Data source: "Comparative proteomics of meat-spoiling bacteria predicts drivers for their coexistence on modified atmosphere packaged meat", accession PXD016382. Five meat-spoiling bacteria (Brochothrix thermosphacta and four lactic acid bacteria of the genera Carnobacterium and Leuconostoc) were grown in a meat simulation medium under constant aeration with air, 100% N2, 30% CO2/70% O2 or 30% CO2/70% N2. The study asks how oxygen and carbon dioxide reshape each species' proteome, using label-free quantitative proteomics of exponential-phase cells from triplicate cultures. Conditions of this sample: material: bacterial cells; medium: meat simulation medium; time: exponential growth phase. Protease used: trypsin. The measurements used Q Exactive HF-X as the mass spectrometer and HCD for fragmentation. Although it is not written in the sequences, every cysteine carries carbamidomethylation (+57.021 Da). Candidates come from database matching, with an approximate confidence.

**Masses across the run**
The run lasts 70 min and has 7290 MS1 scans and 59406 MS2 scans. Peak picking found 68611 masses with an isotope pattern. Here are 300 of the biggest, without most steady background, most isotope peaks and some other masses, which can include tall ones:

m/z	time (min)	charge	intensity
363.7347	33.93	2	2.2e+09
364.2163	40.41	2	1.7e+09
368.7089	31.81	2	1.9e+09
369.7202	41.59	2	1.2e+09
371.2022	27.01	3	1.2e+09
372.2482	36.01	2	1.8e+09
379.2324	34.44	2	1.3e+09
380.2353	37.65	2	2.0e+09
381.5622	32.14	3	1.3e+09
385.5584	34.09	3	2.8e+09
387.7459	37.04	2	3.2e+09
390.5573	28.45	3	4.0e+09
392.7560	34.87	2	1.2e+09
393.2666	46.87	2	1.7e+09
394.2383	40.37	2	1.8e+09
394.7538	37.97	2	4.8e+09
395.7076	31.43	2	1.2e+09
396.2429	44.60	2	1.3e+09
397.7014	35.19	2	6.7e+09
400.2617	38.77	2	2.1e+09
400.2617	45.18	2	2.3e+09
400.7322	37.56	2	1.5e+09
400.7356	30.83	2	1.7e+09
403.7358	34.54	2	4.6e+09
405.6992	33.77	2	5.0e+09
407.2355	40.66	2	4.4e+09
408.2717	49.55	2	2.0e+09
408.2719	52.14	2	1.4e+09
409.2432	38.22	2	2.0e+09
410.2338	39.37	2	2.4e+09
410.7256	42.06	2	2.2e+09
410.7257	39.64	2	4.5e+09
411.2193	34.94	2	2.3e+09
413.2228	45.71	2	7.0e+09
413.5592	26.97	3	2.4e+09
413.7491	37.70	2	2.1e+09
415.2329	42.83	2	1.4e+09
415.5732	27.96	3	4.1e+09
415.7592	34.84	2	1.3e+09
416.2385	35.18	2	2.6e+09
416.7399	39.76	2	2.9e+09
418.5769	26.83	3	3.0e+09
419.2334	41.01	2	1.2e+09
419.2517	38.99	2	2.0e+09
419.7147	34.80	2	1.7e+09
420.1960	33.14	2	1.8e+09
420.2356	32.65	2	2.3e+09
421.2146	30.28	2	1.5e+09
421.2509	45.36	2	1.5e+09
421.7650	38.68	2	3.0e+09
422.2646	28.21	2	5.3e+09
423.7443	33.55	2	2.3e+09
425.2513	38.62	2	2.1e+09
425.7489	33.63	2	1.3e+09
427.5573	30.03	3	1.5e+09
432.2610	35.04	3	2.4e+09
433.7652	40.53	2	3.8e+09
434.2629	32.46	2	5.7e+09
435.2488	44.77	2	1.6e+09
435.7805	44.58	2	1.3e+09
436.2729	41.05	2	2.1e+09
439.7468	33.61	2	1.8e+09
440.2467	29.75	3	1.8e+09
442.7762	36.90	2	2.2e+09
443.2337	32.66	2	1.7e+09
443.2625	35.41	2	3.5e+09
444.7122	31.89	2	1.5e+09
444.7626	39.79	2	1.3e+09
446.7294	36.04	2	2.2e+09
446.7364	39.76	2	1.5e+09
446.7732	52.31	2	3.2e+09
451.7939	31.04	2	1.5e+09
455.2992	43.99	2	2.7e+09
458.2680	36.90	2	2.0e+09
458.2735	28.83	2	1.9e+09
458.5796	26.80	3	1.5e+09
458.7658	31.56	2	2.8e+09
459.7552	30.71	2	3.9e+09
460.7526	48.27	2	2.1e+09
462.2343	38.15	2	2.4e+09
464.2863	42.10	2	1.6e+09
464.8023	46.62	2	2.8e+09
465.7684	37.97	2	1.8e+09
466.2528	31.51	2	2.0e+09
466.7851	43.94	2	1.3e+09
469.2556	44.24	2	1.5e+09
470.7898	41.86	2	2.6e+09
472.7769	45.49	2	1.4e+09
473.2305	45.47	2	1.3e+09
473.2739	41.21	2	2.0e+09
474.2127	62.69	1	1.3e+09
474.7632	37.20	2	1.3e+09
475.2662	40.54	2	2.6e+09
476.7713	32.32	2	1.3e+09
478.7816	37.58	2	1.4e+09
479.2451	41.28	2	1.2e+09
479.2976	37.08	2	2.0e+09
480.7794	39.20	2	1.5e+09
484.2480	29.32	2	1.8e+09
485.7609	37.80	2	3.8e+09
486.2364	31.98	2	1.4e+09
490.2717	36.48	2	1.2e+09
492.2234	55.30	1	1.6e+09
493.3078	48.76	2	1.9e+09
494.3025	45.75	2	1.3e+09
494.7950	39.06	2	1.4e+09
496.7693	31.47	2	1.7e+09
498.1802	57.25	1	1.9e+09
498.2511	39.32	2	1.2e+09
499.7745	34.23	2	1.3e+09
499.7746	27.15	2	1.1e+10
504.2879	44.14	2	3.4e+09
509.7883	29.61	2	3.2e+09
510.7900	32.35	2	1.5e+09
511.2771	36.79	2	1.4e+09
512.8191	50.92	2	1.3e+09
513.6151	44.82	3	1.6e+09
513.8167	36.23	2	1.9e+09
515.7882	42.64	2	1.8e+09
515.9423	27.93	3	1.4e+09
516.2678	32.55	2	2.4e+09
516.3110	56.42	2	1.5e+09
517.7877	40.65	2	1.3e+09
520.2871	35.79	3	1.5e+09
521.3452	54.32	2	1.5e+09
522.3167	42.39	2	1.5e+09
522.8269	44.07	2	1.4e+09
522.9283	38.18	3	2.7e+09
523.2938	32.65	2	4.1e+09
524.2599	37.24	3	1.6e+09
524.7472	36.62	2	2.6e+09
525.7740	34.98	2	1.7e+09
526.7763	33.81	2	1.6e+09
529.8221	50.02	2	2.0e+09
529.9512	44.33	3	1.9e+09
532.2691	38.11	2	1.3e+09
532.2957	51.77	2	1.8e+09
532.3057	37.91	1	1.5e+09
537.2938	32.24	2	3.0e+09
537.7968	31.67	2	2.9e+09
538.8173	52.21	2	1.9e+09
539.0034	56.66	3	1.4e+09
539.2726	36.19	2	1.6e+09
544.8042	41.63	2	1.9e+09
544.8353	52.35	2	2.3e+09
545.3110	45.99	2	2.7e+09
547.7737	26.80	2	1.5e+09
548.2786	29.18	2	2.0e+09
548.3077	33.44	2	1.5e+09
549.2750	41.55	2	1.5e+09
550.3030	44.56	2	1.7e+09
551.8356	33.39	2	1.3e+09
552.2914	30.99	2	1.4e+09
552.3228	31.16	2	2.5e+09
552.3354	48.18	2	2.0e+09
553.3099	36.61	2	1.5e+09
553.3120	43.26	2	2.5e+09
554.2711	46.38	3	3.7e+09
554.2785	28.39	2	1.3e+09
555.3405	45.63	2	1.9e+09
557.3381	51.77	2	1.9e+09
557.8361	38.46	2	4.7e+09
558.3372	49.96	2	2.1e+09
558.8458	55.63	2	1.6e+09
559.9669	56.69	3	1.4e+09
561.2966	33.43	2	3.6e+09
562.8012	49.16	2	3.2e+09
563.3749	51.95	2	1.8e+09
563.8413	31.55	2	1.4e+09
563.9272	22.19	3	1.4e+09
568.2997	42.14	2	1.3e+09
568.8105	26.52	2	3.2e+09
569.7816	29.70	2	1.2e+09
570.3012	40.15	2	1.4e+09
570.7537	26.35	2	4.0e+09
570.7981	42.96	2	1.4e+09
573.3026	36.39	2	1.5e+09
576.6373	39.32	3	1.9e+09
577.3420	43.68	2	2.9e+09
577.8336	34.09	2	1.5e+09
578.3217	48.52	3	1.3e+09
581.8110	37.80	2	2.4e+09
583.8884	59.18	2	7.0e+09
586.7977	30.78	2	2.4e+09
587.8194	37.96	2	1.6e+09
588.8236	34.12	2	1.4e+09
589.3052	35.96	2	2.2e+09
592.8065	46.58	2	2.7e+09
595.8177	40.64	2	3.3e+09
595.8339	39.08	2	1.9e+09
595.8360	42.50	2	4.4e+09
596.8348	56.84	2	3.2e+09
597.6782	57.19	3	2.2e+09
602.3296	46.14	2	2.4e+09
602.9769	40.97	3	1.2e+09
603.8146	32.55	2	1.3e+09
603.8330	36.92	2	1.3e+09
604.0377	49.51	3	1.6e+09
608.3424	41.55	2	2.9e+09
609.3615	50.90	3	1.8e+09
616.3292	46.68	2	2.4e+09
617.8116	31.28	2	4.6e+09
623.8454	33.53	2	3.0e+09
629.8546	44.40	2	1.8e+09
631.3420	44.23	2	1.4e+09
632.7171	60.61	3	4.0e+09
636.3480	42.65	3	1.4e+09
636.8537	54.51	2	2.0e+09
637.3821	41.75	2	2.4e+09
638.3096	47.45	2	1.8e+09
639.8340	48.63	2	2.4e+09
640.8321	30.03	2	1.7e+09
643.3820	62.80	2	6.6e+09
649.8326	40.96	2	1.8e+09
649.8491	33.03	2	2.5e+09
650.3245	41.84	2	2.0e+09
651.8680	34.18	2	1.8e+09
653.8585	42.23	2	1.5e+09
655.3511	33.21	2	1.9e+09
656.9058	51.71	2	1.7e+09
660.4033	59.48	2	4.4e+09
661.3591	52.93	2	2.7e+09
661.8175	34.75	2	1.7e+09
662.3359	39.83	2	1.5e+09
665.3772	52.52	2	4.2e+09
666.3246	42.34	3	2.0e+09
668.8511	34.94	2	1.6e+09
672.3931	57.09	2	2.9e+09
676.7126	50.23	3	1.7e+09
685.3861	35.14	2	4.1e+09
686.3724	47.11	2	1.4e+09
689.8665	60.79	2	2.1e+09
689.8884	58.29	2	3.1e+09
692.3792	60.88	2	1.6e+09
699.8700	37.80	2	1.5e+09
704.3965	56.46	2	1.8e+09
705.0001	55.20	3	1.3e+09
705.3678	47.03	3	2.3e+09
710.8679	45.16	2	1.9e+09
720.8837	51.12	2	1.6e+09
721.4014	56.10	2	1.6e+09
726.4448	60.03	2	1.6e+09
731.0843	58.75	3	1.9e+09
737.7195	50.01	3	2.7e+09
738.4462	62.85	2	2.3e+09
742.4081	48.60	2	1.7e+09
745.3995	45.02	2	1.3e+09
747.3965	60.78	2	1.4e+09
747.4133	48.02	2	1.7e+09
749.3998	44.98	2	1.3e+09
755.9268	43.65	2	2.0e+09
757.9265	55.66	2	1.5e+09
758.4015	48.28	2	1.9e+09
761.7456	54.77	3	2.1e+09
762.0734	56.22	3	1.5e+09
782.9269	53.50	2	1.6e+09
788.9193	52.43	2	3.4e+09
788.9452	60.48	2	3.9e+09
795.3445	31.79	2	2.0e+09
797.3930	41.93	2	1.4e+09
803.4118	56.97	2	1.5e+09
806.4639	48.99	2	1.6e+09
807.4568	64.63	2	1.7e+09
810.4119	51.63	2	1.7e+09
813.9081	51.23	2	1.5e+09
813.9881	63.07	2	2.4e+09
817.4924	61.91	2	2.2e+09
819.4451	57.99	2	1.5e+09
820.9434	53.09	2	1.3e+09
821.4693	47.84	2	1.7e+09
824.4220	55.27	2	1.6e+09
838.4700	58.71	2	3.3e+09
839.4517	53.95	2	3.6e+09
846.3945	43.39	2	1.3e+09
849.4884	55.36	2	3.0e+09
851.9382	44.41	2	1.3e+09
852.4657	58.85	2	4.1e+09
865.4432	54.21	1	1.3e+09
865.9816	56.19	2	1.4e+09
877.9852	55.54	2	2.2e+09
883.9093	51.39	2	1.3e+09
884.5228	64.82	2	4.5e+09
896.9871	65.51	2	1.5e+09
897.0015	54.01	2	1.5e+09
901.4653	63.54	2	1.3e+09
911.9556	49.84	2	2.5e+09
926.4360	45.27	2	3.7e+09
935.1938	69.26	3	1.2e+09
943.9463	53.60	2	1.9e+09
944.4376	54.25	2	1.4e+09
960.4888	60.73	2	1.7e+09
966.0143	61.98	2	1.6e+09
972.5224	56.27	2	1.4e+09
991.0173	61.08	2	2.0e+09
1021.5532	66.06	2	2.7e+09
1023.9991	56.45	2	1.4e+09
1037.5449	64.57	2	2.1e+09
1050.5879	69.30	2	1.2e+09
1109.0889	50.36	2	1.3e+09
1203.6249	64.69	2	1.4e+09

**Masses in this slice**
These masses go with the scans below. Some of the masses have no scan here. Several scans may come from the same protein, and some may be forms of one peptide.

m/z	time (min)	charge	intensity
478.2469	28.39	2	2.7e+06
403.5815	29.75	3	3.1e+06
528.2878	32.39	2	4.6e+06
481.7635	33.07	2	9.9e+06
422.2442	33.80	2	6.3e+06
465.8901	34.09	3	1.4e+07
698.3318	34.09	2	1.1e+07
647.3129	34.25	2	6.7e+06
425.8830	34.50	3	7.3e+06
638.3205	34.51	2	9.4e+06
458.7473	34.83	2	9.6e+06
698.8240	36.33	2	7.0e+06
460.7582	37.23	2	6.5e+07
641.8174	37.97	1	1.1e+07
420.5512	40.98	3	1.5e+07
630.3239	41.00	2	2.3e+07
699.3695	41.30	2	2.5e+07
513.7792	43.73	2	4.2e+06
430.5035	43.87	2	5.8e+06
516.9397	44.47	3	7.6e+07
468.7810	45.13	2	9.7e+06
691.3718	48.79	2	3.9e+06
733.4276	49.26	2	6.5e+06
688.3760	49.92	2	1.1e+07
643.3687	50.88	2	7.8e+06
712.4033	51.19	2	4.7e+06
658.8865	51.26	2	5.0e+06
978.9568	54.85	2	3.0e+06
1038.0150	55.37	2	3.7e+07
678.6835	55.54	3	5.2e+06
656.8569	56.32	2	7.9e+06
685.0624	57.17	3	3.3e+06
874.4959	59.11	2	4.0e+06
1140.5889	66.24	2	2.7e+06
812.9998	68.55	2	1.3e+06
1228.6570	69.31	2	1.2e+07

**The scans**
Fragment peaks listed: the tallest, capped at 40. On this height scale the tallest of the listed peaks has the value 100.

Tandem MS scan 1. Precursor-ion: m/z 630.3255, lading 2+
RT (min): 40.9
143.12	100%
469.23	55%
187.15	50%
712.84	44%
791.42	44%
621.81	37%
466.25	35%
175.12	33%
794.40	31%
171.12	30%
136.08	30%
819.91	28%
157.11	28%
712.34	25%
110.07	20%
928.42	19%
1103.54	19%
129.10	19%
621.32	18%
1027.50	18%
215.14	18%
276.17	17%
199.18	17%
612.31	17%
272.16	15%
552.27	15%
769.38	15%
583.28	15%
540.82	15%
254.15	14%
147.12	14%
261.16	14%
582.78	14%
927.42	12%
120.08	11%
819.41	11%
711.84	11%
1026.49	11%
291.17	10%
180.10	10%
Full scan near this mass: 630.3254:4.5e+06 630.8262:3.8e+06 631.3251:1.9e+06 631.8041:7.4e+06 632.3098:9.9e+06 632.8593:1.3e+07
Fragment matches: y1 175.12; y3 469.23; y6 794.40; y9 1103.54; y9(2+) 552.27; b4 466.25; b7 791.42; y1-H2O 157.11; precursor-H2O(2+) 621.32; precursor-NH3(2+) 621.81; Y immonium 136.08
Peptide: RPPDLPDYMR
Probability correct: 0.90
From: Deglycase general stress protecting enzyme (pfpI, A0A1D2L6T8)

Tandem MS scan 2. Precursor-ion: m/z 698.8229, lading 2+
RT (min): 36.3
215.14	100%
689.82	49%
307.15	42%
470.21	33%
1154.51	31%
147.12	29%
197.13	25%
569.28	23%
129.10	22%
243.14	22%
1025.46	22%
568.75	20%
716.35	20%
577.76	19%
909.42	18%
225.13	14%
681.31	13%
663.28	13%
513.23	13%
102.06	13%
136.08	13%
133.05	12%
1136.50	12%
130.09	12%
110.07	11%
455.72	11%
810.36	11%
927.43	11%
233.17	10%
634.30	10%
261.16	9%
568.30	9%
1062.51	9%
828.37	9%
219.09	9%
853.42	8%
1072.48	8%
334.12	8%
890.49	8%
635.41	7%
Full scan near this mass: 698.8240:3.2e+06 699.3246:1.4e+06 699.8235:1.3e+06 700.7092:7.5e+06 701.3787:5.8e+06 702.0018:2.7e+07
Fragment matches: y1 147.12; y2 307.15; y3 470.21; y4 569.28; y5 716.35; y6 853.42; y7(2+) 455.72; y8 1025.46; y8(2+) 513.23; y9 1154.51; y9(2+) 577.76; y10(2+) 634.30; b2 243.14; b7 828.37; b8 927.43; y1-H2O 129.10; y1-NH3 130.09; y9-H2O 1136.50; y9-H2O(2+) 568.75; b2-H2O 225.13; b6-H2O 663.28; b7-H2O 810.36; b8-H2O 909.42; b9-H2O 1072.48; a1 102.06; a2 215.14; precursor-H2O(2+) 689.82; H immonium 110.07; C(cam) immonium 133.05; Y immonium 136.08
Peptide: EIEN[Deamidated]GHFVYCK
Probability correct: 0.99
From: ABC transporter ATP-binding protein (oppF, A0A1D2KE04)

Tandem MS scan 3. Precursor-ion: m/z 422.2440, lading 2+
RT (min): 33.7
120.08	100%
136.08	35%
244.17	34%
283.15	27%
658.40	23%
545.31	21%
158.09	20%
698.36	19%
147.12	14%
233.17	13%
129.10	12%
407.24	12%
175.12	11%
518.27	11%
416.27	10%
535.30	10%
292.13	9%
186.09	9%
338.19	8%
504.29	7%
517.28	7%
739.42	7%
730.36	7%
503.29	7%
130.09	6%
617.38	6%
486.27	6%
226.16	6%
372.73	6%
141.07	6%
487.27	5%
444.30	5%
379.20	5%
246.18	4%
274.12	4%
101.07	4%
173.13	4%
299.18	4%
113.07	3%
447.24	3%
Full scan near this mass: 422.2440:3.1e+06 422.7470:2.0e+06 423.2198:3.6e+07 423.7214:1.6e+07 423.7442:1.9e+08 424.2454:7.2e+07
Fragment matches: y1 175.12; y3 416.27; y4 545.31; y5 658.40; b2 186.09; b3 299.18; a2 158.09; Q immonium 101.07
Peptide: NALELQR
Probability correct: 0.95
From: Phage tail protein (CNY62_01465, A0A1D2L715)

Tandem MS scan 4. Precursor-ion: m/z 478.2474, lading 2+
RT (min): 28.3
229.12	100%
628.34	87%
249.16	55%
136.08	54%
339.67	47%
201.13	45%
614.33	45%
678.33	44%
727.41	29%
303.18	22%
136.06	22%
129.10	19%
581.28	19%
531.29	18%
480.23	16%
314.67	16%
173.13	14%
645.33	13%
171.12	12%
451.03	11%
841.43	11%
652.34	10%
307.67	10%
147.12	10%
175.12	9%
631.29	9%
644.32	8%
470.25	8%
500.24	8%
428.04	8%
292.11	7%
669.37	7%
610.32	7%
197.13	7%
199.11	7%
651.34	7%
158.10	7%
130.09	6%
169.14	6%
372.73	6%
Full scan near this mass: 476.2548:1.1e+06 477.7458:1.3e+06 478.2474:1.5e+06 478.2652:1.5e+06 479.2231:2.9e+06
Fragment matches: y1 175.12; y4 480.23; y5 581.28; y6 678.33; y6(2+) 339.67; y1-NH3 158.10; y6-CH4SO 614.33; y6-CH4SO(2+) 307.67; a2 249.16; Y immonium 136.08
Peptide: YIPTSAM[Oxidation]R isolated at M+1
Probability correct: 0.99
From: Phage tail protein (CNY62_01465, A0A1D2L715)

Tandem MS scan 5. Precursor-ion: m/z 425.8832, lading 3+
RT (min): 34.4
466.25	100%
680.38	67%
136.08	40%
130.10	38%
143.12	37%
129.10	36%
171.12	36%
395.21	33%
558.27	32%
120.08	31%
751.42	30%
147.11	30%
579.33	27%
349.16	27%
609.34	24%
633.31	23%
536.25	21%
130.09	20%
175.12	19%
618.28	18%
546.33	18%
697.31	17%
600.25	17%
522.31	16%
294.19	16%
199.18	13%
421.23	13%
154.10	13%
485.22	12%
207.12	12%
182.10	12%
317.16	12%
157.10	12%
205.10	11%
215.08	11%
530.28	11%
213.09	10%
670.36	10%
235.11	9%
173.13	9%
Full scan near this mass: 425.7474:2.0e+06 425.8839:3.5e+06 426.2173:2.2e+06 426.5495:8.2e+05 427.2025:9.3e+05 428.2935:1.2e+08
Compared with scan 1, the neutral mass is about 15.99 Da heavier. Shared peaks include scan 1's b4 and y1. Shifted by that mass: that scan's y3 to 485.22.
Fragment matches: y1 175.12; y3 485.22; y4 600.25; y5 697.31; y5(2+) 349.16; b4 466.25; b5 579.33; y3-CH4SO 421.23; y4-CH4SO 536.25; y5-CH4SO 633.31; y5-CH4SO(2+) 317.16; Y immonium 136.08
Peptide: RPPDLPDYM[Oxidation]R
Probability correct: 0.99
From: Deglycase general stress protecting enzyme (pfpI, A0A1D2L6T8)
Apparently also in the isolation window: VAASYALR [z=2] - b2 171.12; y4 522.31; y5 609.34; y6 680.38; y7 751.42

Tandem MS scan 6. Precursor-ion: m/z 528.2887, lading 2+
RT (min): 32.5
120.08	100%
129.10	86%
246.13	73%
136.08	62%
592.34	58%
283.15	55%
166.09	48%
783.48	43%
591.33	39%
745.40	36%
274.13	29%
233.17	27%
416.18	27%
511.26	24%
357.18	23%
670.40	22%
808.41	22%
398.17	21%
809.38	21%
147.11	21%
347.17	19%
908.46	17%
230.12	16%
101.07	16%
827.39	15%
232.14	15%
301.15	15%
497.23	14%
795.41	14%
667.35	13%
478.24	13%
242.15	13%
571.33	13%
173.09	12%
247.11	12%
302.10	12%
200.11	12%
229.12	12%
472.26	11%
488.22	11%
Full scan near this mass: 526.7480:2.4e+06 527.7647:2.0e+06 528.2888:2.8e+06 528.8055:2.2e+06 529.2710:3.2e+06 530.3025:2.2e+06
Fragment matches: y1 147.11; y5 667.35; y6 795.41; b4-H2O 472.26; a2 233.17; F immonium 120.08; Y immonium 136.08
Peptide: IFQTYQQK
Probability correct: 0.90
From: ATP-dependent RecD2 DNA helicase (recD2, A0A1D2LFR3)

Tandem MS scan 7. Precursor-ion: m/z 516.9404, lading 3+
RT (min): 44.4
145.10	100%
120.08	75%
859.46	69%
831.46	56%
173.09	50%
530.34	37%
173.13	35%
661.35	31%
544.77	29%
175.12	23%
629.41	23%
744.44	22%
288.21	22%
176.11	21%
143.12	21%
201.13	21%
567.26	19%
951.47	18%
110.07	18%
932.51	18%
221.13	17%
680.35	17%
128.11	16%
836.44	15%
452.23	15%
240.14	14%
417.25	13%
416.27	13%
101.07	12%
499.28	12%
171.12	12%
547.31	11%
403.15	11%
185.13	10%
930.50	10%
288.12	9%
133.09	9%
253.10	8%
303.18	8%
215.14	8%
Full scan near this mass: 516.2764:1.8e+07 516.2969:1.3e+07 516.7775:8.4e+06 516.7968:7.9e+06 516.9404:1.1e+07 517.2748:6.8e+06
Fragment matches: no assignments
Peptide: unassigned

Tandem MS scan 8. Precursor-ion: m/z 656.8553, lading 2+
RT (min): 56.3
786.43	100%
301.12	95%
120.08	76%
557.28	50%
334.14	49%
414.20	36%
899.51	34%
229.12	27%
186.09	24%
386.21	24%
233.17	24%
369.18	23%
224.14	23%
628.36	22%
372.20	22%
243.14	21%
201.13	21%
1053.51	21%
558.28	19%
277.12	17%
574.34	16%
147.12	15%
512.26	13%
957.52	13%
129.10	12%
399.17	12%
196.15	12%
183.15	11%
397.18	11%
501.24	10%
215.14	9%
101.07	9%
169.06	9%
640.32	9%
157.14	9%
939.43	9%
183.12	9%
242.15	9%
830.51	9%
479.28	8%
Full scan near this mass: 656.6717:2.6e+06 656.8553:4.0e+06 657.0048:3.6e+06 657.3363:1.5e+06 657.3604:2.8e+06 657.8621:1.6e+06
Fragment matches: y1 147.12; y4 574.34; y6 786.43; y7 899.51; b2 186.09; b3 301.12; b4 414.20; y1-H2O 129.10; b2-NH3 169.06; b4-NH3 397.18; a4 386.21; internal-PDW 399.17; internal-IPDW 512.26; internal-PDWLQ 640.32; Q immonium 101.07
Peptide: ANDIIPDWLQK
Probability correct: 0.99
From: Uncharacterized protein (CNY62_08835, A0A1D2KYD2)

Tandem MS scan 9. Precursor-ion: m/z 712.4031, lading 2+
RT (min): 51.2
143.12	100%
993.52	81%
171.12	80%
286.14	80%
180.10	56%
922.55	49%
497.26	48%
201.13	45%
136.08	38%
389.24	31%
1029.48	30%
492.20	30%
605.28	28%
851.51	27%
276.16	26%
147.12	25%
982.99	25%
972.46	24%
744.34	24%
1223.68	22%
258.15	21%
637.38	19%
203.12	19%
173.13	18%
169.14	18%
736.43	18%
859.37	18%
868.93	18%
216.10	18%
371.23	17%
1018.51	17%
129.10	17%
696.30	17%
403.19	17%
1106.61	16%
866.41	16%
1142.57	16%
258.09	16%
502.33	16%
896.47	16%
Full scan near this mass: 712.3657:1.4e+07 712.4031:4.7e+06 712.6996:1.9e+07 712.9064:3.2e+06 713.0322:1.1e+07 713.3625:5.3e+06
Fragment matches: y5 637.38; y7 851.51; y8 922.55; y11 1223.68; b2 201.13; b4 403.19; a2 173.13; Y immonium 136.08
Peptide: VTSDVATLSIVYR
Probability correct: 0.90
From: Phage tail protein (CNY62_01465, A0A1D2L715)

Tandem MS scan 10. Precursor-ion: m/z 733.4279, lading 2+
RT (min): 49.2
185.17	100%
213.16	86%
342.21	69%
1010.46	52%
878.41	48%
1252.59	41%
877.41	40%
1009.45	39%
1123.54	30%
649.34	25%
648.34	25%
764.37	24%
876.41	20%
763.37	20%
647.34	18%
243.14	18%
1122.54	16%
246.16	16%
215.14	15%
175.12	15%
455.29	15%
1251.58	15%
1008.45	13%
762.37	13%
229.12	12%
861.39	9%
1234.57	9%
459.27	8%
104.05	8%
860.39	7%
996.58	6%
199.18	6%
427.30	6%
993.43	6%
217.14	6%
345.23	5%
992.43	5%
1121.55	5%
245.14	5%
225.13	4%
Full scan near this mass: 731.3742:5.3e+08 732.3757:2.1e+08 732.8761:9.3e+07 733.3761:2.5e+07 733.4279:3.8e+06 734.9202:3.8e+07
Fragment matches: y9 996.58; a2 199.18
Peptide: ILQDPTVLDQVPK
Probability correct: 0.55
From: ATP-dependent RecD2 DNA helicase (recD2, A0A1D2LFR3), if the peptide is right

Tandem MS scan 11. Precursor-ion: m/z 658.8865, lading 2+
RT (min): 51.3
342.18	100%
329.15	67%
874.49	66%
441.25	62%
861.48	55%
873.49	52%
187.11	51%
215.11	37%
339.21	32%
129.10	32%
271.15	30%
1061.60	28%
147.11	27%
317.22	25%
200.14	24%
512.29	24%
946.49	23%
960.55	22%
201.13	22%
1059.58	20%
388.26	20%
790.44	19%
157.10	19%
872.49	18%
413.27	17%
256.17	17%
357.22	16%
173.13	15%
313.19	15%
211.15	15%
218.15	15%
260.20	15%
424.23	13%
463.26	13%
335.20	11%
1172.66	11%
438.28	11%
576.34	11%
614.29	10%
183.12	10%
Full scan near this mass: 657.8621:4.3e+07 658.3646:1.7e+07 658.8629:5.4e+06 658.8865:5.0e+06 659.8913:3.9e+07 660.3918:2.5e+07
Fragment matches: y1 147.11; y3 335.20; y4 463.26; y5 576.34; y7 790.44; y8 861.48; y9 960.55; y10 1061.60; b2 157.10; b3 256.17; b4 357.22; b4-H2O 339.21; b5-H2O 438.28; a2 129.10
Peptide: GVVTVADVIQSTK
Probability correct: 0.99
From: Uncharacterized protein (CNY62_08835, A0A1D2KYD2)

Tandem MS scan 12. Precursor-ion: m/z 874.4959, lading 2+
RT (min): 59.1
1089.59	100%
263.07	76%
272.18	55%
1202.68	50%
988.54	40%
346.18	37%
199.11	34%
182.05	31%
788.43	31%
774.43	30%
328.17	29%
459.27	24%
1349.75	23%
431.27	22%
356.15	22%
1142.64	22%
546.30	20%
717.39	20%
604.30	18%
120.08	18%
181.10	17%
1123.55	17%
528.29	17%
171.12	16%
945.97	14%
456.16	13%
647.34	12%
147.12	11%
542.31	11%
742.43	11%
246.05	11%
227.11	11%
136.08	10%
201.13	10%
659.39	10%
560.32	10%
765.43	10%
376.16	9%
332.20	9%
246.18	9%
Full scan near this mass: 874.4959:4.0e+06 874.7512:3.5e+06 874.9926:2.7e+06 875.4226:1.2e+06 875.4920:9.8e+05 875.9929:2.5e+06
Fragment matches: y1 147.12; y2 246.18; y5 604.30; y6 717.39; y7 788.43; y9 988.54; y10 1089.59; y11 1202.68; y12 1349.75; y14(2+) 774.43; b2 201.13; b5 546.30; b6 659.39; y14-H2O(2+) 765.43; b5-H2O 528.29; b7-H2O 742.43; internal-PT-CO 171.12; internal-PT-H2O 181.10; internal-PT 199.11; internal-PTF-H2O 328.17; internal-PTF 346.18; internal-PTFI 459.27; internal-PTFIT 560.32; F immonium 120.08
Peptide: LSPTFITLSAINDEVK
Probability correct: 0.90
From: Uncharacterized protein (CNY62_08835, A0A1D2KYD2)

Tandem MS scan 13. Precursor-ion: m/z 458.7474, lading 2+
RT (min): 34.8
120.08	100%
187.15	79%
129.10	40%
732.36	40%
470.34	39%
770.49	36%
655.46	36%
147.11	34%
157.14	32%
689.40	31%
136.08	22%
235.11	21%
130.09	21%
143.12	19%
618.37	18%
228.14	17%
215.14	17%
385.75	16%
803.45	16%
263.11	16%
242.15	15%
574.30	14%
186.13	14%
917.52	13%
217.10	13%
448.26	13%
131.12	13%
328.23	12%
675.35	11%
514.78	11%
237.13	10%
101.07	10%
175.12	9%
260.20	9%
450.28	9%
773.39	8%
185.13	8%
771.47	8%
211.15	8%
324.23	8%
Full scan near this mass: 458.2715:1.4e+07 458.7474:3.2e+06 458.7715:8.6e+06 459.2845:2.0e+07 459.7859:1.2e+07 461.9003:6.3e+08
Fragment matches: y1 175.12; y6 732.36; b2 185.13; b3 242.15; a2 157.14
Peptide: ALGELEER
Probability correct: 0.85
From: ATP-dependent RecD2 DNA helicase (recD2, A0A1D2LFR3)

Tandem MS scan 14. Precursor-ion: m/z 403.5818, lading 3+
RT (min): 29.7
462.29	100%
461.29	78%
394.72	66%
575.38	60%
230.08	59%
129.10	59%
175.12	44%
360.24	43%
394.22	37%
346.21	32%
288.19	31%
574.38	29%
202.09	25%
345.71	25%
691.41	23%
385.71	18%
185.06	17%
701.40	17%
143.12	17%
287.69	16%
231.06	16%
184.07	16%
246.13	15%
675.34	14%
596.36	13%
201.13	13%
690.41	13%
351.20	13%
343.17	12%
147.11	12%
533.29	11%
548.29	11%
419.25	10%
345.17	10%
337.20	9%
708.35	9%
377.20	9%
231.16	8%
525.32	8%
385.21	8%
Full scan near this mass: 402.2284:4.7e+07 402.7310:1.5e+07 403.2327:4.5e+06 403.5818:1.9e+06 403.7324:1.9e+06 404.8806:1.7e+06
Fragment matches: y1 147.11; y4 525.32; y5 596.36
Peptide: SKLNGLAHQIK
Probability correct: 0.90
From: ATP synthase subunit delta (atpH, A0A1D2JXZ1)

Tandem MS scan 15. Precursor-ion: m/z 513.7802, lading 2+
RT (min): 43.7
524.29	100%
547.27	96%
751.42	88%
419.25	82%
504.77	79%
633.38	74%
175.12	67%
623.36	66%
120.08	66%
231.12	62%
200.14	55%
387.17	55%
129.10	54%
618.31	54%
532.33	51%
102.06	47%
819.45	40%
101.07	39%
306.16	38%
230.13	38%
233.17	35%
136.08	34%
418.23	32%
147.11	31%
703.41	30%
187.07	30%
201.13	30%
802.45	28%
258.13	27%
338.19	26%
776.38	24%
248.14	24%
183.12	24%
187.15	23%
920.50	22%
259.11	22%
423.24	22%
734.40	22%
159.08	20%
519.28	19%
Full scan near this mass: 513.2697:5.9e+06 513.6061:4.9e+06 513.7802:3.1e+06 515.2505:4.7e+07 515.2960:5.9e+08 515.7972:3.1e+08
Fragment matches: y1 175.12; y3 423.24; y4 524.29; y5 623.36; y6 751.42; y6-NH3 734.40; b2-H2O 258.13; b2-NH3 259.11; b3-NH3 387.17; a1 101.07; a2 248.14; precursor-H2O(2+) 504.77; F immonium 120.08
Peptide: QFQVTTFR
Probability correct: 0.99
From: ATP-dependent RecD2 DNA helicase (recD2, A0A1D2LFR3)
Apparently also in the isolation window: RFNEATGETLLMR [z=3] - y2 306.16; b3 418.23; y3 419.25; y4 532.33; b4 547.27; b5 618.31; y5 633.38; b7 776.38; y7 819.45; y8 920.50

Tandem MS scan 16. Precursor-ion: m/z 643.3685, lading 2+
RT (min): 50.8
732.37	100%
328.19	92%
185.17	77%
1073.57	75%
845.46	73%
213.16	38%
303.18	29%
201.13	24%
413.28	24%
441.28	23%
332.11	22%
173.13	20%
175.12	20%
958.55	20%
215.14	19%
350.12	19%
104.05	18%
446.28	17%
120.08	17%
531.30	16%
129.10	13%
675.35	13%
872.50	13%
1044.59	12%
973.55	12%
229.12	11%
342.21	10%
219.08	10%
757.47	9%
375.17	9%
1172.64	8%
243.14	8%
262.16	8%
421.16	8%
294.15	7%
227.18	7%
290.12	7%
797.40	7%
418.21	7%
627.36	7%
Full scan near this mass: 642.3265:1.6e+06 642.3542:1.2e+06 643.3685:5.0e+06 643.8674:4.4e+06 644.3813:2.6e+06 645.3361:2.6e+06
Fragment matches: y1 175.12; y2 262.16; y4 446.28; y6 675.35; y7 732.37; y8 845.46; y9 958.55; y10 1073.57; y11 1172.64; b2 213.16; b3 328.19; b4 441.28; a2 185.17; a4 413.28; internal-IS-CO 173.13; internal-IS 201.13; internal-IL 227.18; internal-DI 229.12; internal-DIL 342.21
Peptide: IVDILGNDAISR
Probability correct: 0.99
From: ATP-dependent RecD2 DNA helicase (recD2, A0A1D2LFR3)

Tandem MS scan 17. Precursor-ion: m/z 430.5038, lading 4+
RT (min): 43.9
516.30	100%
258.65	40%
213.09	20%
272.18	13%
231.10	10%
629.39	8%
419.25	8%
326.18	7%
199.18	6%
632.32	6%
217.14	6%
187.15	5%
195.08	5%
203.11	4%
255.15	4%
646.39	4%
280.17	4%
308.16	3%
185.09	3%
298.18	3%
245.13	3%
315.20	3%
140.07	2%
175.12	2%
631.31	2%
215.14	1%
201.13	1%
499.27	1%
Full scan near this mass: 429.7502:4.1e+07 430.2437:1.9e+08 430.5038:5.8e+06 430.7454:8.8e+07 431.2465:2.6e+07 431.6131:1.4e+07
Fragment matches: no assignments
Peptide: no reliable match

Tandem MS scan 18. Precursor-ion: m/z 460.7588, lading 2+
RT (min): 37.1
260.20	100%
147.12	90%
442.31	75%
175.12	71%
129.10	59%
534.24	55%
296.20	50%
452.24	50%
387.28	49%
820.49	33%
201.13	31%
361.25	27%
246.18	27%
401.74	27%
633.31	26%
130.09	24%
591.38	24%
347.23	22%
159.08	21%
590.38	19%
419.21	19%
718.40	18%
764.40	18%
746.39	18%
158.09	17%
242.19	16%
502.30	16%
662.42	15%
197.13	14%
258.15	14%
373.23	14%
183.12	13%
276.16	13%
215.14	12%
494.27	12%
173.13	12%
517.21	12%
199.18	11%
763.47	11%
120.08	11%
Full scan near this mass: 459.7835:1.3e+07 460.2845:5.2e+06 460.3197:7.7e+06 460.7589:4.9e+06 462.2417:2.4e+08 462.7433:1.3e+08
Fragment matches: y1 175.12; y3 387.28; y4 502.30; y6 764.40; b3 419.21; b4 534.24; b5 633.31; b6 746.39; y1-NH3 158.09; b4-NH3 517.21; a6 718.40; precursor-NH3(2+) 452.24; F immonium 120.08
Peptide: RFDDVLR
Probability correct: 0.99
From: Deglycase general stress protecting enzyme (pfpI, A0A1D2L6T8)

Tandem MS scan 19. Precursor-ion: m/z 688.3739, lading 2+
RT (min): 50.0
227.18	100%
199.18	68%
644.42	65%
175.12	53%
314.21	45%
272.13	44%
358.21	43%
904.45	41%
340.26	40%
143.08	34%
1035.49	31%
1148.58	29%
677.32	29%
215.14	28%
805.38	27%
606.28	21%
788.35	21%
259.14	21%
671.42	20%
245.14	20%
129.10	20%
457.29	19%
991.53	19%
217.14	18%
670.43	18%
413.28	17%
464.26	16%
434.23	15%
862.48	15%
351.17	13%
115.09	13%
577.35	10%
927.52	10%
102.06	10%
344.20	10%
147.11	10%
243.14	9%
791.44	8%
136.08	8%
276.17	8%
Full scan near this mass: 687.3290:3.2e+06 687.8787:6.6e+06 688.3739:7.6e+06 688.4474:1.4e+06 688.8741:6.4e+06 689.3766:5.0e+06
Fragment matches: y1 147.11; y3 351.17; y4 464.26; y5 577.35; y7 791.44; y8 862.48; y9 991.53; b2 143.08; b3 272.13; y1-H2O 129.10; y9-CH4SO 927.52; a2 115.09; E immonium 102.06
Peptide: AAEIEADVILM[Oxidation]GK
Probability correct: 0.99
From: Uridylate kinase (pyrH, A0A1D2LKR8)
Apparently also in the isolation window: ILLMVQAGDATDK [z=2] - b2 227.18; b3 340.26; y4 434.23; y6 606.28; y7 677.32; y8 805.38; y9 904.45; y10 1035.49; y11 1148.58

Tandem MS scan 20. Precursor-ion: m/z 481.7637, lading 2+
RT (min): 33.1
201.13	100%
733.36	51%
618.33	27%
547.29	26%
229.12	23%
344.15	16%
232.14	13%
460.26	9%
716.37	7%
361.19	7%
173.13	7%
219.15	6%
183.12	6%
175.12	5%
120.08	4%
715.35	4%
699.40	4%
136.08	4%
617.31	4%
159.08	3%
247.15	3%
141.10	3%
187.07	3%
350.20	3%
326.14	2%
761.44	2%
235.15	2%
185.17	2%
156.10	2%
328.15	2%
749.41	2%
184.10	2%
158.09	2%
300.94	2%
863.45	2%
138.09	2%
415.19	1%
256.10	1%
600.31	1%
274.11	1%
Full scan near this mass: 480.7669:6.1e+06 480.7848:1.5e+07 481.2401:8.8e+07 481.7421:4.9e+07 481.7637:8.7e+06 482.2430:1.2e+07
Fragment matches: y1 175.12; y5 617.31; y6 716.37; y7 863.45; b2 247.15; b4 460.26; y1-NH3 158.09; a2 219.15; F immonium 120.08
Peptide: VFVNNVDR
Probability correct: 0.90
From: Phage tail protein (CNY62_01465, A0A1D2L715)
Apparently also in the isolation window: DLDASVEGR [z=2] - b2 229.12; y2 232.14; b3 344.15; y3 361.19; b4 415.19; y5 547.29; y6 618.33; y7 733.36

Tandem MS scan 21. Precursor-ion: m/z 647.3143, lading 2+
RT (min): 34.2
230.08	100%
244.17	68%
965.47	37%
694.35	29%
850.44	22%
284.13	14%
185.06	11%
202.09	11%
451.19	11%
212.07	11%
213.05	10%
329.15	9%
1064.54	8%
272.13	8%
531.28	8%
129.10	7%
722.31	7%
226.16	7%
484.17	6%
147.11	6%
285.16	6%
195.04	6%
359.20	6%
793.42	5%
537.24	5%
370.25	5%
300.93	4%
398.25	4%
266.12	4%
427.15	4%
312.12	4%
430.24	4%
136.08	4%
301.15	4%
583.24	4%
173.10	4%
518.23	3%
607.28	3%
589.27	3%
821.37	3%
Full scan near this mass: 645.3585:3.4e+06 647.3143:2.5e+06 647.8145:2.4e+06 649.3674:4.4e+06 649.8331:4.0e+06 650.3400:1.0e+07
Fragment matches: y1 147.11; y2 244.17; y3 359.20; y4 430.24; y5 531.28; y6 694.35; y7 793.42; y8 850.44; y9 965.47; y10 1064.54; b2 230.08; b3 329.15; y1-H2O 129.10; y2-H2O 226.16; b2-H2O 212.07; b2-NH3 213.05; b3-NH3 312.12; b4-NH3 427.15; b5-NH3 484.17; b6-NH3 583.24; a2 202.09; a3 301.15; internal-TA 173.10; internal-VDG 272.13; internal-ADP 284.13; internal-YTAD 451.19; Y immonium 136.08
Peptide: NN[Deamidated]VDGVYTADPK
Probability correct: 0.90
Competing matches: N[Deamidated]NVDGVYTADPK (confidence 0.10)
The peaks do not settle the modification site.
From: Uridylate kinase (pyrH, A0A1D2LKR8)

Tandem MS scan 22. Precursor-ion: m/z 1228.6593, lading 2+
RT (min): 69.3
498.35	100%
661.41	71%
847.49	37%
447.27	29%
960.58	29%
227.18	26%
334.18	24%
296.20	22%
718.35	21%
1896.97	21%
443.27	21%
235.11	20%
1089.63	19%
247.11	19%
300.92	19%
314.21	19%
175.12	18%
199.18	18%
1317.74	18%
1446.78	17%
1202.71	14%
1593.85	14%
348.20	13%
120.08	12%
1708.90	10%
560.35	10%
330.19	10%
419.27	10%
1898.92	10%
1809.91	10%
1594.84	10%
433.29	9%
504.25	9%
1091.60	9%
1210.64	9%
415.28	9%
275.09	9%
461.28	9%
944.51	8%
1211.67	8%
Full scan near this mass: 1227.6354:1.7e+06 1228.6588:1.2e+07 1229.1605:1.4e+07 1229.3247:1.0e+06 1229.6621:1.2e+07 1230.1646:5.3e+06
Fragment matches: y1 175.12; y4 498.35; y5 661.41; y6 847.49; y7 960.58; y8 1089.63; y9 1202.71; y10 1317.74; y11 1446.78; y12 1593.85; y15 1896.97; b2 227.18; b3 314.21; b4 461.28; b5 560.35; b3-H2O 296.20; b4-H2O 443.27; a2 199.18; a4 433.29; internal-SF 235.11; internal-LSF-H2O 330.19; internal-SFV 334.18; internal-LSF 348.20; internal-LSFV 447.27; F immonium 120.08
Peptide: ILSFVSTDFEDLELWYPILR
Probability correct: 0.99
From: Deglycase general stress protecting enzyme (pfpI, A0A1D2L6T8)

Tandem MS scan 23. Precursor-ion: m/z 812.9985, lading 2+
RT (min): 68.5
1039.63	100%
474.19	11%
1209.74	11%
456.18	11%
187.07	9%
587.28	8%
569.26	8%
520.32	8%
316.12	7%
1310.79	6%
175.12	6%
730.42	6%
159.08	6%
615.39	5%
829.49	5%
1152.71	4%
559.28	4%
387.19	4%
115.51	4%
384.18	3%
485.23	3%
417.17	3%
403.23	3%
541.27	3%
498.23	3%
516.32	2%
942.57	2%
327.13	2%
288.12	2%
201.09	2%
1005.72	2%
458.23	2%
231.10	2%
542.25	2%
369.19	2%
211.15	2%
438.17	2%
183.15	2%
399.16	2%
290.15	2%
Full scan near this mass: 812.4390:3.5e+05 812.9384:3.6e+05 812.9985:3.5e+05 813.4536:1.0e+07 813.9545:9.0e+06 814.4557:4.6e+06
Fragment matches: y9 1005.72; b4-NH3 327.13; b5-NH3 456.18
Peptide: AQGSEFPIVILPLLK
Probability correct: 0.50
From: ATP-dependent RecD2 DNA helicase (recD2, A0A1D2LFR3), if the peptide is right

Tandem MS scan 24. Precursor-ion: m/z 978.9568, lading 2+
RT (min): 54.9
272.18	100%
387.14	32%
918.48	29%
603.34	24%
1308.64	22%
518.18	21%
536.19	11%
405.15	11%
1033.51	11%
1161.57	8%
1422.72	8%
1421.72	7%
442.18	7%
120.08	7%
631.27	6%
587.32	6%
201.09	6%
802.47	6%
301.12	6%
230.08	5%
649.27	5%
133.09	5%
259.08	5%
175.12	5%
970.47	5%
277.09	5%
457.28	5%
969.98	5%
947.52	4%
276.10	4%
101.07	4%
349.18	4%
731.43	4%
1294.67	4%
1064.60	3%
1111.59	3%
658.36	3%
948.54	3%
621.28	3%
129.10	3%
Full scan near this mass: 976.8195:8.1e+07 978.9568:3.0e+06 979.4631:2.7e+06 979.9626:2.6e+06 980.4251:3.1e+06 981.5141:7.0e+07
Fragment matches: y1 175.12; y2 272.18; y5 587.32; y6 658.36; y8 918.48; y9 1033.51; y10 1161.57; y11 1308.64; y12 1421.72; b2 277.09; b3 405.15; b4 536.19; b5 649.27; b2-H2O 259.08; b3-H2O 387.14; b4-H2O 518.18; b5-H2O 631.27; a5 621.28; internal-M[Oxidation]Q 276.10; Q immonium 101.07; F immonium 120.08; y12 isotope 1422.72
Peptide: EM[Oxidation]QMIFQDPYASLDPR
Probability correct: 0.99
From: ABC transporter ATP-binding protein (oppF, A0A1D2KE04)

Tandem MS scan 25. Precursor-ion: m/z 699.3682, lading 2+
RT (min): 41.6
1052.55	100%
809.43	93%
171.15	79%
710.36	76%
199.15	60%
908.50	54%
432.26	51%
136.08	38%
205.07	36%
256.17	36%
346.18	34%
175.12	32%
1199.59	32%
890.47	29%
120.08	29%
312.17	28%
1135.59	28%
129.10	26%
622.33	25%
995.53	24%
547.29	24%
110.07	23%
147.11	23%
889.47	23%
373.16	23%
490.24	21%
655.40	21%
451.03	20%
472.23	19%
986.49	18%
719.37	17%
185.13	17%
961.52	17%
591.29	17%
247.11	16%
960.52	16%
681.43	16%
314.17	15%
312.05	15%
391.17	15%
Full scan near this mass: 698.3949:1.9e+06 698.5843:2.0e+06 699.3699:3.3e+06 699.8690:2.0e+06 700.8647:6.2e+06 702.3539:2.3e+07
Fragment matches: y1 175.12; y4 432.26; y5 547.29; y6 710.36; y7 809.43; y8 908.50; y9 995.53; y10 1052.55; y11 1199.59; b2 199.15; b3 346.18; b5 490.24; y11-CH4SO 1135.59; y11-H2O(2+) 591.29; b5-H2O 472.23; a2 171.15; internal-M[Oxidation]G 205.07; internal-VM[Oxidation] 247.11; internal-VM[Oxidation]GS 391.17; Y immonium 136.08
Peptide: VVM[Oxidation]GSVVYDGSLR
Probability correct: 0.99
From: ATP synthase subunit delta (atpH, A0A1D2JXZ1)

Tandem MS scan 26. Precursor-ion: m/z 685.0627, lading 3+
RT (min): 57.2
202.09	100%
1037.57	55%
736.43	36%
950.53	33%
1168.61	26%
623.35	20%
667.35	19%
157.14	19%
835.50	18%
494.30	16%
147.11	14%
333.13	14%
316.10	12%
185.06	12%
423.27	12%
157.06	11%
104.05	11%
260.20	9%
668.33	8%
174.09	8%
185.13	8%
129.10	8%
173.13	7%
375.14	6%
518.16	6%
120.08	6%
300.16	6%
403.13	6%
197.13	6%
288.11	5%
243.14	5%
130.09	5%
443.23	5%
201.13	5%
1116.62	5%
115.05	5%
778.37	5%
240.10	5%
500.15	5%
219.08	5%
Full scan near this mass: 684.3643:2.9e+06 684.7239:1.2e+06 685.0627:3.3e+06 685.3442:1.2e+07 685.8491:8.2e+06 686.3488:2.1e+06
Fragment matches: no assignments
Peptide: unknown

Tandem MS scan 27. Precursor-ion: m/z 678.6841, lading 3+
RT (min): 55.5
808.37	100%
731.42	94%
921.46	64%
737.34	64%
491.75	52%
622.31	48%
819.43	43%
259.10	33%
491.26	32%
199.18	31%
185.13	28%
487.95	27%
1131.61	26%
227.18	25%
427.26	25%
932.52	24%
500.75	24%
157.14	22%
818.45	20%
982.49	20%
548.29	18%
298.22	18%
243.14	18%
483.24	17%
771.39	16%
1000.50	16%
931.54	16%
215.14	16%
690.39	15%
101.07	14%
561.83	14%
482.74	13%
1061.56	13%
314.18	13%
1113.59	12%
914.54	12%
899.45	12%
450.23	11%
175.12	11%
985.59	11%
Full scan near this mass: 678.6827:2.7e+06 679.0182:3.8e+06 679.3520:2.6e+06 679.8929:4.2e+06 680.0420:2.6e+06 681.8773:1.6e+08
Fragment matches: y1 175.12; y4 491.26; y5 622.31; y6 737.34; y7 808.37; y8 921.46; b6 771.39; b7 899.45; b7(2+) 450.23; b8 1000.50; b8(2+) 500.75; b9 1113.59; b8-H2O 982.49; b8-H2O(2+) 491.75; b9-H2O(2+) 548.29; a1 101.07; internal-LA-CO 157.14; internal-LA 185.13; internal-LL-CO 199.18; internal-TL 215.14; internal-LL 227.18; internal-LLA 298.22
Peptide: QTHYQLQTLLADMSQTR
Probability correct: 0.99
From: Uncharacterized protein (CNY62_08835, A0A1D2KYD2)

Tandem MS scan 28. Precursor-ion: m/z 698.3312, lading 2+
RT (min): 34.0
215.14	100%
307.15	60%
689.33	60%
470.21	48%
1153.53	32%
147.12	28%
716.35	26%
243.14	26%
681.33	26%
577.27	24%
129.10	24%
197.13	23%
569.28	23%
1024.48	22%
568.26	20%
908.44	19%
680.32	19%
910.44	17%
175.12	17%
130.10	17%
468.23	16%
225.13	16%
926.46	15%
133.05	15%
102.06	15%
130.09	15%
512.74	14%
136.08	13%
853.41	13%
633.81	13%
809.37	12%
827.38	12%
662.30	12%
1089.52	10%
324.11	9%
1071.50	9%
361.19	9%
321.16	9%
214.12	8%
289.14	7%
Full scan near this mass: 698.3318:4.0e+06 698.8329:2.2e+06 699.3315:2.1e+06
Compared with scan 2, the neutral mass is about 0.98 Da lighter. Recurring here: scan 2's b2, y1, y2, y3, y4, y5 and y6. Shifted by that mass, divided by the ion's charge: that scan's b7 to 827.38, b8 to 926.46, y8 to 1024.48, y8(2+) to 512.74, y9 to 1153.53.
Fragment matches: y1 147.12; y2 307.15; y3 470.21; y4 569.28; y5 716.35; y6 853.41; y7 910.44; y8 1024.48; y8(2+) 512.74; y9 1153.53; y9(2+) 577.27; y10(2+) 633.81; b2 243.14; b6 680.32; b7 827.38; b8 926.46; b9 1089.52; y1-H2O 129.10; y1-NH3 130.09; y2-H2O 289.14; y9-H2O(2+) 568.26; b2-H2O 225.13; b6-H2O 662.30; b7-H2O 809.37; b8-H2O 908.44; b9-H2O 1071.50; a1 102.06; a2 215.14; precursor-H2O(2+) 689.33; internal-YC 324.11; C(cam) immonium 133.05; Y immonium 136.08
Peptide: EIENGHFVYCK
Probability correct: 0.99
From: ABC transporter ATP-binding protein (oppF, A0A1D2KE04)

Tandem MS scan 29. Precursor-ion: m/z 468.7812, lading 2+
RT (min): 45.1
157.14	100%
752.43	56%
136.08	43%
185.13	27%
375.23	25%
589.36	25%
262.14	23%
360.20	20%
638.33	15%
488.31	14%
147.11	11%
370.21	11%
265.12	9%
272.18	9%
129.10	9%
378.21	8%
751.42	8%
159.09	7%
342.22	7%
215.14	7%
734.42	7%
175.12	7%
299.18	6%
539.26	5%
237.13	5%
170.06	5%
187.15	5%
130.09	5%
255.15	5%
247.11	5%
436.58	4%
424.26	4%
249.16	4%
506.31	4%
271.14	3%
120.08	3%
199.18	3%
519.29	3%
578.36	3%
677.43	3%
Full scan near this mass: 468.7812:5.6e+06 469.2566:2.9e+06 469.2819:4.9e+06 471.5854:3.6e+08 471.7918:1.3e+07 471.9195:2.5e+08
Fragment matches: y1 147.11; y2 262.14; y3 375.23; y4 488.31; y5 589.36; y6 752.43; b2 185.13; y1-H2O 129.10; y1-NH3 130.09; y6-H2O 734.42; y7-H2O(2+) 424.26; a2 157.14; internal-TI-CO 187.15; internal-TI 215.14; internal-YT-CO 237.13; internal-YT-H2O 247.11; internal-YT 265.12; internal-LYT-H2O 360.20; internal-LYT 378.21; Y immonium 136.08
Peptide: ALYTIIDK
Probability correct: 0.99
From: Ferredoxin (CNY62_09765, A0A1D2JSJ8)

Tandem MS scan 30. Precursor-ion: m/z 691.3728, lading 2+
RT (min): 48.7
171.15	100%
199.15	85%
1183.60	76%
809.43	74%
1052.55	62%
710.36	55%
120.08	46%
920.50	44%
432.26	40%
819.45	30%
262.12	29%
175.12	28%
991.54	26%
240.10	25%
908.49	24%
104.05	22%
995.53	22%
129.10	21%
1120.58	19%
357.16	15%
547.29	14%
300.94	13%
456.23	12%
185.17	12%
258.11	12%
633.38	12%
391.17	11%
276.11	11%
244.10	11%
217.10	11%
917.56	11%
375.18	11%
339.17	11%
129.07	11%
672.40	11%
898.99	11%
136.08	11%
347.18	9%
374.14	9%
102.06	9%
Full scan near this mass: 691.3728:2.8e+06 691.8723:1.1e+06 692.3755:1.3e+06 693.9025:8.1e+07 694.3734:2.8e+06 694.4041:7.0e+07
Against scan 25, this peptide measures about 15.99 Da lighter. Recurring here: scan 25's y1, y4, y5, y6, y7, y8, y9 and y10. Moved by the same mass: scan 25's y11 to 1183.60.
Fragment matches: y1 175.12; y4 432.26; y5 547.29; y6 710.36; y7 809.43; y8 908.49; y9 995.53; y10 1052.55; y11 1183.60; b2 199.15; b5-H2O 456.23; a2 171.15; internal-MGS 276.11; internal-VMGS 375.18; M immonium 104.05; Y immonium 136.08
Peptide: VVMGSVVYDGSLR
Probability correct: 0.99
From: ATP synthase subunit delta (atpH, A0A1D2JXZ1)
Apparently also in the isolation window: FNEATGETLLMR [z=2] - b2 262.12; b3 391.17; y5 633.38; y7 819.45; y8 920.50; y9 991.54; y10 1120.58

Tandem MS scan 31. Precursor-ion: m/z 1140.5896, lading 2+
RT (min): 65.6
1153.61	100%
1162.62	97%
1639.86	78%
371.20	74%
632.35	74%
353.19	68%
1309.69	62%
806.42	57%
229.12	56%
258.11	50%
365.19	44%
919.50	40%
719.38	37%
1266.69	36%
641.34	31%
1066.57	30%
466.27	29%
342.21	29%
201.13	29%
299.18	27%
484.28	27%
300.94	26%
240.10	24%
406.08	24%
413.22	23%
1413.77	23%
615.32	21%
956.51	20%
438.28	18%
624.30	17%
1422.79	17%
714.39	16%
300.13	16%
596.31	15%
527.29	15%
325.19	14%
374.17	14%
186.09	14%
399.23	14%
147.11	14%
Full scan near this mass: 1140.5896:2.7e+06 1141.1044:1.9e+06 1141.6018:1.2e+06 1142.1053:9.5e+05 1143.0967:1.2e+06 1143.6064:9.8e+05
Fragment matches: y1 147.11; y3 365.19; y6 632.35; y7 719.38; y8 806.42; y9 919.50; y10 1066.57; y11 1153.61; y12 1266.69; y13 1413.77; y15 1639.86; b2 229.12; b3 342.21; b4 399.23; b5 527.29; b6 641.34; y6-NH3 615.32; b6-NH3 624.30; a2 201.13; internal-GQ 186.09; internal-LGQ 299.18; internal-GQN 300.13; internal-LGQN 413.22
Peptide: DILGQNPEFISFLSSPAVSMK
Probability correct: 0.90
From: ATP synthase subunit delta (atpH, A0A1D2JXZ1)

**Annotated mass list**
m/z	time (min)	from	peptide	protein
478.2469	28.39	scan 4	YIPTSAM[Oxidation]R isolated at M+1	Phage tail protein (A0A1D2L715)
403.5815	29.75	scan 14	SKLNGLAHQIK	atpH
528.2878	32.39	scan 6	IFQTYQQK	recD2
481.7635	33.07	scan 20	VFVNNVDR	Phage tail protein (A0A1D2L715)
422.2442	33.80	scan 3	NALELQR	Phage tail protein (A0A1D2L715)
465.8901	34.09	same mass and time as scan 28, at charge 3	EIENGHFVYCK	oppF
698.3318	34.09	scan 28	EIENGHFVYCK	oppF
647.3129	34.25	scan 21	NN[Deamidated]VDGVYTADPK (site uncertain)	pyrH
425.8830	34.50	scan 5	RPPDLPDYM[Oxidation]R	pfpI
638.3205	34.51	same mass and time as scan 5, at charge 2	RPPDLPDYM[Oxidation]R	pfpI
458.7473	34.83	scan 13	ALGELEER	recD2
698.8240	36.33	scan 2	EIEN[Deamidated]GHFVYCK	oppF
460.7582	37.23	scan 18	RFDDVLR	pfpI
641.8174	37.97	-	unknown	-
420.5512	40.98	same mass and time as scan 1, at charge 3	RPPDLPDYMR	pfpI
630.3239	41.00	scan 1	RPPDLPDYMR	pfpI
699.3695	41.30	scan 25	VVM[Oxidation]GSVVYDGSLR	atpH
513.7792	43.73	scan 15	QFQVTTFR	recD2
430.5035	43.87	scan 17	unknown	-
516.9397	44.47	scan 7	unknown	-
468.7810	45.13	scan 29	ALYTIIDK	Ferredoxin (A0A1D2JSJ8)
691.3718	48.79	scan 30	VVMGSVVYDGSLR	atpH
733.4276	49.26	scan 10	ILQDPTVLDQVPK (uncertain)	recD2, if the peptide is right
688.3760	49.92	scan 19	AAEIEADVILM[Oxidation]GK	pyrH
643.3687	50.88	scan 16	IVDILGNDAISR	recD2
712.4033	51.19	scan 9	VTSDVATLSIVYR	Phage tail protein (A0A1D2L715)
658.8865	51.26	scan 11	GVVTVADVIQSTK	Uncharacterized protein (A0A1D2KYD2)
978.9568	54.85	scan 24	EM[Oxidation]QMIFQDPYASLDPR	oppF
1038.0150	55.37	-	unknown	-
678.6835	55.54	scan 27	QTHYQLQTLLADMSQTR	Uncharacterized protein (A0A1D2KYD2)
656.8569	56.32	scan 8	ANDIIPDWLQK	Uncharacterized protein (A0A1D2KYD2)
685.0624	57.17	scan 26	unknown	-
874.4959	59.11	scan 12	LSPTFITLSAINDEVK	Uncharacterized protein (A0A1D2KYD2)
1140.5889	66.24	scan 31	DILGQNPEFISFLSSPAVSMK	atpH
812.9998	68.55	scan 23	AQGSEFPIVILPLLK (uncertain)	recD2, if the peptide is right
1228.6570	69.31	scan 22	ILSFVSTDFEDLELWYPILR	pfpI

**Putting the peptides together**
- Scans 1, 5, 18 and 22: 3 peptides of Deglycase general stress protecting enzyme (pfpI, A0A1D2L6T8). These scans cover residues 8-27, 84-90 and 156-165 of its 173 residues.
- Scans 2, 24 and 28: 2 peptides of ABC transporter ATP-binding protein (oppF, A0A1D2KE04). These scans cover residues 92-107 and 291-301 of its 322 residues.
- Scans 3, 4, 9 and 20: 4 peptides of Phage tail protein (CNY62_01465, A0A1D2L715). These scans cover residues 17-24, 83-89, 211-218 and 239-251 of its 255 residues.
- Scans 6, 13, 15 and 16: 4 peptides of ATP-dependent RecD2 DNA helicase (recD2, A0A1D2LFR3). These scans cover residues 82-89, 119-130, 182-189 and 334-341 of its 792 residues. Scans 10 and 23 may belong here too.
- Scans 8, 11, 12 and 27: 4 peptides of Uncharacterized protein (CNY62_08835, A0A1D2KYD2). These scans cover residues 67-83, 213-228, 385-397 and 425-435 of its 489 residues.
- Scans 14, 25, 30 and 31: 3 peptides of ATP synthase subunit delta (atpH, A0A1D2JXZ1). These scans cover residues 37-57 and 155-178 of its 180 residues.
- Scans 19 and 21: 2 peptides of Uridylate kinase (pyrH, A0A1D2LKR8). These scans cover residues 150-174 of its 241 residues.